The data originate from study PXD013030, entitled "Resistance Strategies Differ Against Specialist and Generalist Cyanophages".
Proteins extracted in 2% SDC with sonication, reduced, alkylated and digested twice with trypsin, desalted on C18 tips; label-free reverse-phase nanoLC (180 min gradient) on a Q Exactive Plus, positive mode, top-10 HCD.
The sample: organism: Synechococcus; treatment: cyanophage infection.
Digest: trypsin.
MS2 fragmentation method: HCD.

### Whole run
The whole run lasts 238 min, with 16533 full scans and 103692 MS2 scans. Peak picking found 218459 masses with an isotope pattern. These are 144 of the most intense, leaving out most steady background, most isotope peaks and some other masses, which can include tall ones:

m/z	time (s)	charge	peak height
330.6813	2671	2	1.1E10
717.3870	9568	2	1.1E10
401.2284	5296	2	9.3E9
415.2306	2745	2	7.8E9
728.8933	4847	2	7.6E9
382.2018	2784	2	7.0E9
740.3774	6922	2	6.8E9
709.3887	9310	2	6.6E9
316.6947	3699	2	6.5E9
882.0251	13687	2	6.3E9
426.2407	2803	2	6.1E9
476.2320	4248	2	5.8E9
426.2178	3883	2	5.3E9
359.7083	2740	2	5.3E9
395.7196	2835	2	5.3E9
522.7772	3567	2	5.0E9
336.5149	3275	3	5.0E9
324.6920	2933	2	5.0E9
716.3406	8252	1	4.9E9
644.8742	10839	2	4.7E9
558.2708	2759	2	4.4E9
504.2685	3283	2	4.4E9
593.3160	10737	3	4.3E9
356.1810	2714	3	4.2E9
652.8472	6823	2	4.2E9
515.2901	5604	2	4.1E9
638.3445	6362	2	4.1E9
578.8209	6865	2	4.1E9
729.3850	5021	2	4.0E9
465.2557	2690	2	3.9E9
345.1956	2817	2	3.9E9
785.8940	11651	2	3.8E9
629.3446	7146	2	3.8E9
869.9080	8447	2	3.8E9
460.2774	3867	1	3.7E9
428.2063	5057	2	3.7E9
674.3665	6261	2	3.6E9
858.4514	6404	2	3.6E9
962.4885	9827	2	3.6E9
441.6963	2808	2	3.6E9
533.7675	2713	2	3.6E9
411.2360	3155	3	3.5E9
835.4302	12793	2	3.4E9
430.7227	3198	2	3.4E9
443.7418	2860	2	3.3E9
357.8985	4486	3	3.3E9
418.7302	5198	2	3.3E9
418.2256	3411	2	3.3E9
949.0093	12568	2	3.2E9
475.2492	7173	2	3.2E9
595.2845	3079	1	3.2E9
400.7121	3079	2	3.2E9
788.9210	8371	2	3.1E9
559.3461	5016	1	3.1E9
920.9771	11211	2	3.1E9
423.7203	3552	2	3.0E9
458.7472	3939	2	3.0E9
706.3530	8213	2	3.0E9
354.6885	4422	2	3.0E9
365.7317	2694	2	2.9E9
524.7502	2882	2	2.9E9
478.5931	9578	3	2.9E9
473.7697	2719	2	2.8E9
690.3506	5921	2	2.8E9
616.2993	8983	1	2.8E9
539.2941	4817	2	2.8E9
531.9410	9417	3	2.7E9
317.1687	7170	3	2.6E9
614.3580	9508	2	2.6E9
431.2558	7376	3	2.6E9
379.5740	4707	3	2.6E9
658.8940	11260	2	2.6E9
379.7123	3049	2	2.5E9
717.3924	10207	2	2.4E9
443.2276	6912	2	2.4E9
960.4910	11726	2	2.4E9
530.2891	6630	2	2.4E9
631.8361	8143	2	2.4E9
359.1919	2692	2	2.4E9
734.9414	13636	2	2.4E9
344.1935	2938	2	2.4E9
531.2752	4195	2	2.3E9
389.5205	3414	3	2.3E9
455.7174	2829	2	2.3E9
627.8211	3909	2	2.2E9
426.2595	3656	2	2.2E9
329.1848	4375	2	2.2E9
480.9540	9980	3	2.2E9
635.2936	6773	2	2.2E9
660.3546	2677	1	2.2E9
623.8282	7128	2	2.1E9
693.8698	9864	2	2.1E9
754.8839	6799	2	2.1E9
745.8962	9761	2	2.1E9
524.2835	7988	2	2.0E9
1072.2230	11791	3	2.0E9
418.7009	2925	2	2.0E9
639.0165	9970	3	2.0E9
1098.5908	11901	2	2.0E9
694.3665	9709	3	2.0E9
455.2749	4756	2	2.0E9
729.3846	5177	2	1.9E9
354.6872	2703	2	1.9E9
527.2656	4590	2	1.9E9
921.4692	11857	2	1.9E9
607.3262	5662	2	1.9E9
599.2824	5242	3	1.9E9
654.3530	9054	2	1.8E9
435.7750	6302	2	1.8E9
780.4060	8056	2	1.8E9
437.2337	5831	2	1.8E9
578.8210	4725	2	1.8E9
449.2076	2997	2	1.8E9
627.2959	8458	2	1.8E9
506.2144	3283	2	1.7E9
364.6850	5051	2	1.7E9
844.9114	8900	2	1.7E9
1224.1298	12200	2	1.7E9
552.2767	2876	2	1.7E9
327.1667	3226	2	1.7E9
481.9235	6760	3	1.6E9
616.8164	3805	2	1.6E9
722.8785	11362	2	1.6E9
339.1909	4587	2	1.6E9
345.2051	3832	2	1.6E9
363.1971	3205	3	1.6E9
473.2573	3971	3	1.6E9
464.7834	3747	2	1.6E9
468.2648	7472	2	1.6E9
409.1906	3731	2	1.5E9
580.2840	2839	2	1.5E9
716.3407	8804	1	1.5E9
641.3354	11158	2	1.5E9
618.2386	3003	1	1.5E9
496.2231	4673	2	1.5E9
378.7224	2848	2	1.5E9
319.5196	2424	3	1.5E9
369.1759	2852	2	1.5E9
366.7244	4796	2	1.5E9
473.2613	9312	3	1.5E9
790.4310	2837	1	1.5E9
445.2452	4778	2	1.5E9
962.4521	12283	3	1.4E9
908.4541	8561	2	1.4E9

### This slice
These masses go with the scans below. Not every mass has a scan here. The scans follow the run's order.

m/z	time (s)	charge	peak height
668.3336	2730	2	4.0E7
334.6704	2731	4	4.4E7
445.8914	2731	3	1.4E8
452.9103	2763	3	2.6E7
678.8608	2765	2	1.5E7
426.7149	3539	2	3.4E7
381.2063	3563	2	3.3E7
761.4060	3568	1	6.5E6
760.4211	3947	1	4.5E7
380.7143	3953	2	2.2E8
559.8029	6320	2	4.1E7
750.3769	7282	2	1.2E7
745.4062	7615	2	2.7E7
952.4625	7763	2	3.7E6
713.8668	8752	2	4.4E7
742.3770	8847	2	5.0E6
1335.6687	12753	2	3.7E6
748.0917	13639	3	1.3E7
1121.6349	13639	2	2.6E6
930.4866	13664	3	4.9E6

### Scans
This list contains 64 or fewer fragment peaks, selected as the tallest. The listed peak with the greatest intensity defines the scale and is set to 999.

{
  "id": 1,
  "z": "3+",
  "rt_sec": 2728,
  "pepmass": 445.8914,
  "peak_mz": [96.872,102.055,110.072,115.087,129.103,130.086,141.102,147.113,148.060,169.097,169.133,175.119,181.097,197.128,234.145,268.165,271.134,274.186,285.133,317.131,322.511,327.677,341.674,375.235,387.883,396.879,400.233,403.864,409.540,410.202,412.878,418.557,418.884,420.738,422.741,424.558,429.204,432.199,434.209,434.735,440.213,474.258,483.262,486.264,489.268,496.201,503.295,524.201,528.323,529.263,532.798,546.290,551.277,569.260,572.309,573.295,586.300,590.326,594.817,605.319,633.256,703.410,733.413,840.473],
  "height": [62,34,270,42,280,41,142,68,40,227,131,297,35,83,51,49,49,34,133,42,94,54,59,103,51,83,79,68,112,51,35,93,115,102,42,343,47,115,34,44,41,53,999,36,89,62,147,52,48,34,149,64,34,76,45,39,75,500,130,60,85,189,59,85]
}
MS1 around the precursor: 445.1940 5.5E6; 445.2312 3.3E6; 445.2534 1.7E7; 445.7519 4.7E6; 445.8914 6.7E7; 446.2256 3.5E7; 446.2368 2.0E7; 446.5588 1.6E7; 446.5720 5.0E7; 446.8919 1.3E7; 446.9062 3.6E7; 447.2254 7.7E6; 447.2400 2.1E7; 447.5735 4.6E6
Assignment: M(ox)PNHHLSQTVR [near certain, 99%]
Peak assignments:
- 175.119: y1
- 274.186: y2
- 375.235: y3
- 503.295: y4
- 590.326: y5
- 703.410: y6
- 840.473: y7
- 420.738: y7++
- 489.268: y8++
- 546.290: y9++
- 594.817: y10++
- 396.879: y10+++
- 496.201: b4
- 633.256: b5
- 317.131: b5++
- 486.264: y4-NH3
- 572.309: y5-H2O
- 573.295: y5-NH3
- 586.300: y10-NH3++
- 181.097: b2-CH4SO
- 432.199: b4-CH4SO
- 569.260: b5-CH4SO
- 424.558: prec-CH4SO+++
- 440.213: prec-NH3+++
- 110.072: imm(H)

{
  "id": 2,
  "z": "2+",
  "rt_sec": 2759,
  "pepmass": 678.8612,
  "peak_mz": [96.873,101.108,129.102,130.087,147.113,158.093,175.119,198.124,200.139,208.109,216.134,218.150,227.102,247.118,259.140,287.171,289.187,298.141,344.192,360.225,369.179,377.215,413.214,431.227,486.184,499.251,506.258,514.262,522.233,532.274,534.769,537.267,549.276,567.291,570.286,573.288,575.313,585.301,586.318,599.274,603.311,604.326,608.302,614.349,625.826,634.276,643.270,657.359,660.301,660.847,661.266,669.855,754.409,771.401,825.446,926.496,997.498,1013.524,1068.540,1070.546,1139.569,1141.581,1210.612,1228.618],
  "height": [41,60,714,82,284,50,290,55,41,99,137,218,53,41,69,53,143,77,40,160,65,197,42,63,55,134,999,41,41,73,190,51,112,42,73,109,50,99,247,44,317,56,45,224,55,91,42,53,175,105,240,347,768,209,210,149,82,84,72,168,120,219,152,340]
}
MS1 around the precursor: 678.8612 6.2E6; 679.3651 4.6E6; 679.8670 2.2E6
Assignment: KSAGSTAPAPEAAAK [near certain, 99%]
Peak assignments:
- 147.113: y1
- 218.150: y2
- 289.187: y3
- 360.225: y4
- 586.318: y6
- 657.359: y7
- 754.409: y8
- 825.446: y9
- 926.496: y10
- 1013.524: y11
- 1070.546: y12
- 1141.581: y13
- 1228.618: y14
- 216.134: b2
- 287.171: b3
- 344.192: b4
- 431.227: b5
- 532.274: b6
- 603.311: b7
- 771.401: b9
- 997.498: b11
- 499.251: b11++
- 1068.540: b12
- 534.769: b12++
- 1139.569: b13
- 570.286: b13++
- 1210.612: b14
- 129.102: y1-H2O
- 130.087: y1-NH3
- 200.139: y2-H2O
- 198.124: b2-H2O
- 413.214: b5-H2O
- 514.262: b6-H2O
- 585.301: b7-H2O
- 101.108: a1
- 575.313: a7
- 669.855: prec-H2O++
- 227.102: internal PE
- 298.141: internal APE
- 369.179: internal APEA
- 537.267: internal PAPEAA

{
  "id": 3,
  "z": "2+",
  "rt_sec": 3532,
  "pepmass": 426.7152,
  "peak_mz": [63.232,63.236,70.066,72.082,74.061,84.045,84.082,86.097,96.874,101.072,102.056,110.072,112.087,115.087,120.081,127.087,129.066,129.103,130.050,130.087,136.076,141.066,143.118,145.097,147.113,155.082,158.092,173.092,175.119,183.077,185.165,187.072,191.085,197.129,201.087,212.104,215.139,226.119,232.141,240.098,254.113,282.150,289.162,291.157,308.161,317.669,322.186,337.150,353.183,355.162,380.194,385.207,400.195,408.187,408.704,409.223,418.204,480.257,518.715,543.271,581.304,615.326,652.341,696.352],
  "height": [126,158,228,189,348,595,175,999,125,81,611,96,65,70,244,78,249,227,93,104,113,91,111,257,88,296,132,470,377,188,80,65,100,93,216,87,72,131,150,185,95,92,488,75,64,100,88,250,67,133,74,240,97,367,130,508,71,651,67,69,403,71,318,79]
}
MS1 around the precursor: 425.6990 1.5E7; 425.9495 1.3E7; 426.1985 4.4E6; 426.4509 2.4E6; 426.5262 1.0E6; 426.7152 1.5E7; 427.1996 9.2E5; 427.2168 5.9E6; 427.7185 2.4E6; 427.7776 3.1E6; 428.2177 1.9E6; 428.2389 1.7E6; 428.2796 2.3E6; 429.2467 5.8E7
Assignment: EAATASFR [near certain, 99%]
Peak assignments:
- 175.119: y1
- 322.186: y2
- 409.223: y3
- 480.257: y4
- 581.304: y5
- 291.157: y5++
- 652.341: y6
- 201.087: b2
- 158.092: y1-NH3
- 282.150: y5-H2O++
- 317.669: y6-H2O++
- 353.183: y7-H2O++
- 183.077: b2-H2O
- 254.113: b3-H2O
- 355.162: b4-H2O
- 102.056: a1
- 173.092: a2
- 418.204: prec-NH3++
- 74.061: imm(T)
- 84.045: imm(E-H2O)
- 112.087: imm(R-NH3)
- 120.081: imm(F)

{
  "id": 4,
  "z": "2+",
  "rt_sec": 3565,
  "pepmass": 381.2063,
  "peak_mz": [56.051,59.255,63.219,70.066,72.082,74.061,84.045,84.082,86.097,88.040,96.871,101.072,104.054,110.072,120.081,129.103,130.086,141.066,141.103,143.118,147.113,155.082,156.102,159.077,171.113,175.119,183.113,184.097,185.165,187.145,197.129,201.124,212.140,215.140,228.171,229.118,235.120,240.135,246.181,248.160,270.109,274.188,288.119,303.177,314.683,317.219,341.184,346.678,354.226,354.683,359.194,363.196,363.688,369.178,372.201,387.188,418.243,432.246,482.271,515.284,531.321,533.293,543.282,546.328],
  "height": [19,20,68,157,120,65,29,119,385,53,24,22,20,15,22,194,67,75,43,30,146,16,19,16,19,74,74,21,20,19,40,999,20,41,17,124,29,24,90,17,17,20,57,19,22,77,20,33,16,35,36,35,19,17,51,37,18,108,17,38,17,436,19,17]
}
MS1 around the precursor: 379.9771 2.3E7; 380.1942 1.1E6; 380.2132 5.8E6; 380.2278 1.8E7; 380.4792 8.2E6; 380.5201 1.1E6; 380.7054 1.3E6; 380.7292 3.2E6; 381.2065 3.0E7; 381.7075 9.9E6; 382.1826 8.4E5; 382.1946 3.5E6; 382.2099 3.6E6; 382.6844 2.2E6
Assignment: DLTN(deam)AVK [near certain, 99%]
Peak assignments:
- 147.113: y1
- 246.181: y2
- 317.219: y3
- 432.246: y4
- 533.293: y5
- 229.118: b2
- 129.103: y1-H2O
- 130.086: y1-NH3
- 228.171: y2-H2O
- 515.284: y5-H2O
- 314.683: y6-H2O++
- 88.040: a1
- 201.124: a2
- 372.201: prec-H2O++
- 143.118: internal AV-CO
- 171.113: internal AV
- 187.145: internal LT-CO
- 197.129: internal LT-H2O
- 215.140: internal LT
- 270.109: internal TN(deam)A-H2O
- 288.119: internal TN(deam)A
- 387.188: internal TN(deam)AV
- 72.082: imm(V)
- 74.061: imm(T)
- 84.082: imm(K-NH3)
- 86.097: imm(L/I)

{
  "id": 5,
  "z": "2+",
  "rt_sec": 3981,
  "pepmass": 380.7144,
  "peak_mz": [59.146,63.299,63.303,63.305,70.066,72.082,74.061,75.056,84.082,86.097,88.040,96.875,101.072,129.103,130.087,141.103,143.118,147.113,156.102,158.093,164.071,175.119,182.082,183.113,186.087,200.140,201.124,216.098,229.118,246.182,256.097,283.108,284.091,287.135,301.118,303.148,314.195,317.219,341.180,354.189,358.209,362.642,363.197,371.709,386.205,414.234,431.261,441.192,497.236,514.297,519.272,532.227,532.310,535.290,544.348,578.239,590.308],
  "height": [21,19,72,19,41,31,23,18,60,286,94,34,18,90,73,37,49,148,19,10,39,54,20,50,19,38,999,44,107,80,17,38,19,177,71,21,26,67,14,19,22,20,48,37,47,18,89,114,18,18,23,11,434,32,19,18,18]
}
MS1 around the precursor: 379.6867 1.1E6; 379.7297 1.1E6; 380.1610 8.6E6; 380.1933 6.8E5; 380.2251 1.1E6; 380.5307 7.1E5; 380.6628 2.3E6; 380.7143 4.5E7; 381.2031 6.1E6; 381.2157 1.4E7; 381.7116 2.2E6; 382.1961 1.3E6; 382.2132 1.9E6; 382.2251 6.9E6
Against scan 4, this peptide measures about 0.98 Da lighter. The peaks in common include scan 4's b2, y1, y2 and y3. Moved by the same mass: scan 4's y4 to 431.261, y5 to 532.310.
Assignment: DLTNAVK [near certain, 99%]
Peak assignments:
- 147.113: y1
- 246.182: y2
- 317.219: y3
- 431.261: y4
- 532.310: y5
- 229.118: b2
- 129.103: y1-H2O
- 130.087: y1-NH3
- 414.234: y4-NH3
- 514.297: y5-H2O
- 314.195: y6-H2O++
- 497.236: b5-H2O
- 88.040: a1
- 201.124: a2
- 371.709: prec-H2O++
- 158.093: internal NA-CO
- 186.087: internal NA
- 216.098: internal TN
- 287.135: internal TNA
- 386.205: internal TNAV
- 72.082: imm(V)
- 74.061: imm(T)
- 84.082: imm(K-NH3)
- 86.097: imm(L/I)

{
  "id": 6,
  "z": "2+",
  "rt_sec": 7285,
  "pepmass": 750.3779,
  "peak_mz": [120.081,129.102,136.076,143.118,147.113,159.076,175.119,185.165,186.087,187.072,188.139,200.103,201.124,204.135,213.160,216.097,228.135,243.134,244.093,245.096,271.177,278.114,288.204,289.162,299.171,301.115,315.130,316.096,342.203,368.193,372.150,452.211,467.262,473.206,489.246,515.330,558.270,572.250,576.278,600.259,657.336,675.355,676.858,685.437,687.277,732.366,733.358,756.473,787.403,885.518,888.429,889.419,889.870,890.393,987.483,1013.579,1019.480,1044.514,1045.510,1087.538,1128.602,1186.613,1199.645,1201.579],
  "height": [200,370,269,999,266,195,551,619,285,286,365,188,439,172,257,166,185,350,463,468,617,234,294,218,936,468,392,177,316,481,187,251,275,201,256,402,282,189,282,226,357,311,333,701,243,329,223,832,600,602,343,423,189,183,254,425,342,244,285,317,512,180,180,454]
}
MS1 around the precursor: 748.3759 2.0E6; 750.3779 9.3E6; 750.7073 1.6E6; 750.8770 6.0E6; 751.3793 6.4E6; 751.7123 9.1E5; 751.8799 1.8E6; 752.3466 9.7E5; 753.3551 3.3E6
Assignment: (cam)-LQGEDIPLM(ox)DPAK [long shot, 25%] / other [likely, 75%]
Peak assignments:
- 147.113: y1
- 787.403: y7
- 1201.579: y11
- 299.171: b2
- 600.259: b5
- 129.102: y1-H2O
- 201.124: y2-NH3
- 143.118: a1
- 271.177: a2
- 315.130: internal QGE
- 473.206: internal PLM(ox)D

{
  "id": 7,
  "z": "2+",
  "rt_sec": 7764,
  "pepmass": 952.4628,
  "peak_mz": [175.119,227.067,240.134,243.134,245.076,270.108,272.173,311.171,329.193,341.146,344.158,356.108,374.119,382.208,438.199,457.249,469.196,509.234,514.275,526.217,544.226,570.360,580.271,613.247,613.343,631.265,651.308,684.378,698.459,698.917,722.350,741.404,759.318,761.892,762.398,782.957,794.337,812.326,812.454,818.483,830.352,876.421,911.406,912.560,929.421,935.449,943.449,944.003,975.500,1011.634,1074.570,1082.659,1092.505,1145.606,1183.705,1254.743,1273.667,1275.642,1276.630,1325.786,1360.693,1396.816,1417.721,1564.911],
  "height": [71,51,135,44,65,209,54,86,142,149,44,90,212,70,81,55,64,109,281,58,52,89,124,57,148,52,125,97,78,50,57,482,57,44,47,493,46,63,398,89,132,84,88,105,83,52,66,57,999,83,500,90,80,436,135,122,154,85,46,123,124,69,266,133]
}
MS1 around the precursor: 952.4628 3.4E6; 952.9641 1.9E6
Assignment: EDELGSQAVYAGAVGQGPR [near certain, 99%]
Peak assignments:
- 175.119: y1
- 272.173: y2
- 329.193: y3
- 457.249: y4
- 514.275: y5
- 613.343: y6
- 684.378: y7
- 741.404: y8
- 975.500: y10
- 1074.570: y11
- 1145.606: y12
- 1273.667: y13
- 1360.693: y14
- 1417.721: y15
- 245.076: b2
- 374.119: b3
- 544.226: b5
- 631.265: b6
- 759.318: b7
- 830.352: b8
- 929.421: b9
- 227.067: b2-H2O
- 356.108: b3-H2O
- 469.196: b4-H2O
- 526.217: b5-H2O
- 613.247: b6-H2O
- 911.406: b9-H2O
- 943.449: prec-H2O++
- 243.134: internal EL
- 344.158: internal GSQA

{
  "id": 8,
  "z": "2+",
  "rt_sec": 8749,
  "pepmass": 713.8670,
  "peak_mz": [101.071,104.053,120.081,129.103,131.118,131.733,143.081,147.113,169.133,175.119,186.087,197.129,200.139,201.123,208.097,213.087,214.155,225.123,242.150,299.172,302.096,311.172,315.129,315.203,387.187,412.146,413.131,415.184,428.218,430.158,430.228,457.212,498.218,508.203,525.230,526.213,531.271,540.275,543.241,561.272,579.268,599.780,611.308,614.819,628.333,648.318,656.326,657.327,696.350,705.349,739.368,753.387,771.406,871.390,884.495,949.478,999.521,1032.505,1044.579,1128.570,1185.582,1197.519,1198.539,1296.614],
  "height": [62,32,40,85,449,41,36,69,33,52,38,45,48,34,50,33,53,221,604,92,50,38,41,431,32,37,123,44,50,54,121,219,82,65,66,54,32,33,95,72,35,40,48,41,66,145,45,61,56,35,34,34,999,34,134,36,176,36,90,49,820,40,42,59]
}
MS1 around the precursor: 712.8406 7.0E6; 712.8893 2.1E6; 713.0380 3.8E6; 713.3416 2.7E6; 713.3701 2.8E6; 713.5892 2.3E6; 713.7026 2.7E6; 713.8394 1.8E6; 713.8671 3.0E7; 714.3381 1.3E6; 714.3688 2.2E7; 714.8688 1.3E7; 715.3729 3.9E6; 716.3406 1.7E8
Assignment: LQGEDIPLMDPAK [near certain, 99%]
Peak assignments:
- 147.113: y1
- 315.203: y3
- 430.228: y4
- 561.272: y5
- 771.406: y7
- 884.495: y8
- 999.521: y9
- 1128.570: y10
- 1185.582: y11
- 657.327: y12++
- 242.150: b2
- 299.172: b3
- 428.218: b4
- 543.241: b5
- 656.326: b6
- 753.387: b7
- 129.103: y1-H2O
- 200.139: y2-H2O
- 201.123: y2-NH3
- 1296.614: y12-NH3
- 648.318: y12-H2O++
- 225.123: b2-NH3
- 525.230: b5-H2O
- 526.213: b5-NH3
- 214.155: a2
- 628.333: a6
- 705.349: prec-NH3++
- 186.087: internal QG
- 213.087: internal DP
- 302.096: internal GED
- 315.129: internal QGE
- 415.184: internal GEDI
- 430.158: internal QGED
- 457.212: internal PLMD
- 101.071: imm(Q)
- 104.053: imm(M)

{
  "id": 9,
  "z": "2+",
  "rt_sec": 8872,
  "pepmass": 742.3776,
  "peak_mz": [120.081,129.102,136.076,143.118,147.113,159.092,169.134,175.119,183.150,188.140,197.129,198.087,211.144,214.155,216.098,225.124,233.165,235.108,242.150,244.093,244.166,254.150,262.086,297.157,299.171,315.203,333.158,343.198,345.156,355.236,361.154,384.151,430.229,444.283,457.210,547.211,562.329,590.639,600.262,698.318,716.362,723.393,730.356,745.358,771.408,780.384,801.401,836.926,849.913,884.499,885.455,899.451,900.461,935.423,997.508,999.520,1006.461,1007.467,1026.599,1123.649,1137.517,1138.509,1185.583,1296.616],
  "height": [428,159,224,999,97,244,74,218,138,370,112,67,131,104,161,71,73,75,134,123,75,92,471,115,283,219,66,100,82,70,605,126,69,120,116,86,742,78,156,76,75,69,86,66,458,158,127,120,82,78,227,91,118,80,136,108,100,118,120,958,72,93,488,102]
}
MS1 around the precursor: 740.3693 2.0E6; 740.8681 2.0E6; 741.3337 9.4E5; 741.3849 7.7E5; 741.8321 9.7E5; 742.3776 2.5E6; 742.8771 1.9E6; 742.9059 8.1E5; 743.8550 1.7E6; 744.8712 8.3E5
Compared with scan 8, this peptide measures about 57.02 Da heavier. Shared peaks include that scan's y1, y3, y4, y7, y8, y9 and y11. Moved by the same mass: that scan's b2 to 299.171, b5 to 600.262.
Assignment: (cam)-LQGEDIPLMDPAK [likely, 70%] / other [long shot, 30%]
Peak assignments:
- 147.113: y1
- 315.203: y3
- 430.229: y4
- 771.408: y7
- 884.499: y8
- 999.520: y9
- 1185.583: y11
- 299.171: b2
- 600.262: b5
- 129.102: y1-H2O
- 1296.616: y12-NH3
- 143.118: a1
- 457.210: internal PLMD

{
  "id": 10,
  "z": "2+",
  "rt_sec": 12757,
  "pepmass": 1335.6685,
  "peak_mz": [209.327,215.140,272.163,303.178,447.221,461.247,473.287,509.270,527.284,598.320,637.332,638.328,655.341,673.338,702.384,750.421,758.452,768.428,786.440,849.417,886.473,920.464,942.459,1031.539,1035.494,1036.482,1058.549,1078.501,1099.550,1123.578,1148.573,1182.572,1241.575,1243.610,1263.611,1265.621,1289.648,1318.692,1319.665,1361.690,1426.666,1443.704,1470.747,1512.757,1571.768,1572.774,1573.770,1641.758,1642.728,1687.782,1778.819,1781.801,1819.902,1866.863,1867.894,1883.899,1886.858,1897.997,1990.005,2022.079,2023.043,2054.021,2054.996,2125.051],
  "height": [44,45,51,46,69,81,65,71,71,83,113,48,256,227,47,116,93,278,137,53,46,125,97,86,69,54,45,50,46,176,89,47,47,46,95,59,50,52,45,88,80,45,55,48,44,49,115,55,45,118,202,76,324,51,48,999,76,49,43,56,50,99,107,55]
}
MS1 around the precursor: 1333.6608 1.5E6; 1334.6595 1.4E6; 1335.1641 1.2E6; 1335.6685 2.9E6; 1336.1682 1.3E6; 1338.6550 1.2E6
Assignment: SLGTSVAGIPVNFYDLDAM(ox)TQGLQR at M+1 [near certain, 99%]
Peak assignments:
- 303.178: y2
- 473.287: y4
- 702.384: y6
- 849.417: y7
- 920.464: y8
- 1035.494: y9
- 1148.573: y10
- 1263.611: y11
- 1426.666: y12
- 1687.782: y14
- 1883.899: y16
- 942.459: y16++
- 2054.021: y18
- 2125.051: y19
- 786.440: b9
- 1819.902: y16-CH4SO
- 1866.863: y16-NH3
- 1990.005: y18-CH4SO
- 527.284: b6-H2O
- 598.320: b7-H2O
- 655.341: b8-H2O
- 768.428: b9-H2O
- 272.163: internal LGT

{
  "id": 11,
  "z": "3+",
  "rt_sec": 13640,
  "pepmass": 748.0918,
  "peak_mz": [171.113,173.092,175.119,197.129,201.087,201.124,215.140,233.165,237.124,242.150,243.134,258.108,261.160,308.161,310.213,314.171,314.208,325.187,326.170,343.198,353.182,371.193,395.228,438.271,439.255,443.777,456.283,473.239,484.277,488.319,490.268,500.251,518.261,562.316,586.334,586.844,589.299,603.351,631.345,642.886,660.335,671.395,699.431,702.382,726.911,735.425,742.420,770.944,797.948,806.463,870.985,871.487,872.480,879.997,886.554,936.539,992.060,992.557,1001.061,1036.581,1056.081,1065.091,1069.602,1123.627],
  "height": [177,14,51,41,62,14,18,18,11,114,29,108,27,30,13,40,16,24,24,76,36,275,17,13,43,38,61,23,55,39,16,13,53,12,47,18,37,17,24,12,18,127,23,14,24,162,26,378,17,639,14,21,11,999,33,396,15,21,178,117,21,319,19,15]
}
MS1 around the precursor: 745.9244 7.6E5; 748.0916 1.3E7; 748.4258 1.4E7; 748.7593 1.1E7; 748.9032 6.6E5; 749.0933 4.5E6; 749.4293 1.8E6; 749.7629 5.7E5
Assignment: IGAELFAAQGLAVDRLESLLR [near certain, 99%]
Peak assignments:
- 175.119: y1
- 488.319: y4
- 886.554: y7
- 443.777: y7++
- 642.886: y11++
- 671.395: y12++
- 735.425: y13++
- 770.944: y14++
- 806.463: y15++
- 879.997: y16++
- 936.539: y17++
- 1001.061: y18++
- 1036.581: y19++
- 1065.091: y20++
- 171.113: b2
- 242.150: b3
- 371.193: b4
- 484.277: b5
- 631.345: b6
- 702.382: b7
- 726.911: y13-NH3++
- 797.948: y15-NH3++
- 870.985: y16-H2O++
- 871.487: y16-NH3++
- 992.060: y18-H2O++
- 1056.081: y20-H2O++
- 353.182: b4-H2O
- 343.198: a4
- 456.283: a5
- 603.351: a6
- 742.420: prec-NH3+++
- 173.092: internal AE-CO
- 201.087: internal AE
- 201.124: internal SL
- 215.140: internal EL-CO
- 233.165: internal LF-CO
- 243.134: internal EL
- 258.108: internal GAE
- 261.160: internal LF
- 314.171: internal AEL
- 314.208: internal SLL
- 992.557: y18-H2O++ M+1

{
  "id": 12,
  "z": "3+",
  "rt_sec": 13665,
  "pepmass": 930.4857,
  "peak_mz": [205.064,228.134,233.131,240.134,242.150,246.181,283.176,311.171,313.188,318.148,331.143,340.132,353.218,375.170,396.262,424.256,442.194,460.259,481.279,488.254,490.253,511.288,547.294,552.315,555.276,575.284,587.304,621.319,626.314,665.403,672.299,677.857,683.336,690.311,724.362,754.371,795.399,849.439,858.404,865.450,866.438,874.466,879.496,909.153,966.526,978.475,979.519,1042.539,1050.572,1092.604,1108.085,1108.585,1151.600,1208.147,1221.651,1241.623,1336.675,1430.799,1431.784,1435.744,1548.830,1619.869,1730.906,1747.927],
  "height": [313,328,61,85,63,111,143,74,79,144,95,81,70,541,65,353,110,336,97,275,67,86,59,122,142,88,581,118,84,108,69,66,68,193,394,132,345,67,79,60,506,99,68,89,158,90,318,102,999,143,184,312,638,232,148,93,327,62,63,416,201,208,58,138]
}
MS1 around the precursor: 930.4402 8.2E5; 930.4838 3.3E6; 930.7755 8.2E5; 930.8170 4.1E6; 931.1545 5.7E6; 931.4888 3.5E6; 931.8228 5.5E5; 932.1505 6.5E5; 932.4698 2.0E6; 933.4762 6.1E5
Assignment: GLGM(ox)ISDPAALQAIVDELLAAHPDEVK [near certain, 99%]
Peak assignments:
- 246.181: y2
- 490.253: y4
- 587.304: y5
- 724.362: y6
- 795.399: y7
- 866.438: y8
- 979.519: y9
- 1092.604: y10
- 1221.651: y11
- 1336.675: y12
- 1435.744: y13
- 1548.830: y14
- 1619.869: y15
- 1747.927: y16
- 874.466: y16++
- 966.526: y18++
- 1050.572: y20++
- 1108.085: y21++
- 1151.600: y22++
- 1208.147: y23++
- 228.134: b3
- 375.170: b4
- 488.254: b5
- 575.284: b6
- 690.311: b7
- 858.404: b9
- 1241.623: b13
- 1730.906: y16-NH3
- 311.171: b4-CH4SO
- 424.256: b5-CH4SO
- 511.288: b6-CH4SO
- 626.314: b7-CH4SO
- 672.299: b7-H2O
- 460.259: a5
- 547.294: a6
- 909.153: prec-CH4SO+++
- 205.064: internal GM(ox)
- 240.134: internal PAA
- 242.150: internal LQ
- 313.188: internal ALQ
- 318.148: internal LGM(ox)
- 353.218: internal PAAL
- 481.279: internal PAALQ
- 552.315: internal PAALQA
- 1108.585: y21++ M+1

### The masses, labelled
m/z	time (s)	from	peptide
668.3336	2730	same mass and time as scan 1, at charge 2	M(ox)PNHHLSQTVR
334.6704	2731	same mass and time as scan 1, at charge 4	M(ox)PNHHLSQTVR
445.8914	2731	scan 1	M(ox)PNHHLSQTVR
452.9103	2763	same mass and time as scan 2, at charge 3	KSAGSTAPAPEAAAK
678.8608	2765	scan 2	KSAGSTAPAPEAAAK
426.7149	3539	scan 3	EAATASFR
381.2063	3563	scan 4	DLTN(deam)AVK
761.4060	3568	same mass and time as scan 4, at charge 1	DLTN(deam)AVK
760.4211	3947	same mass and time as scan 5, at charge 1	DLTNAVK
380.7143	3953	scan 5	DLTNAVK
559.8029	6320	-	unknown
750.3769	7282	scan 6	(cam)-LQGEDIPLM(ox)DPAK (only a guess)
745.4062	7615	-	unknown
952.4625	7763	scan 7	EDELGSQAVYAGAVGQGPR
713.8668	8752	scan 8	LQGEDIPLMDPAK
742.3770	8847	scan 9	(cam)-LQGEDIPLMDPAK (uncertain)
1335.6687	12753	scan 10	SLGTSVAGIPVNFYDLDAM(ox)TQGLQR at M+1
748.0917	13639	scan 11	IGAELFAAQGLAVDRLESLLR
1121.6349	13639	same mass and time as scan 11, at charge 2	IGAELFAAQGLAVDRLESLLR
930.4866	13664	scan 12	GLGM(ox)ISDPAALQAIVDELLAAHPDEVK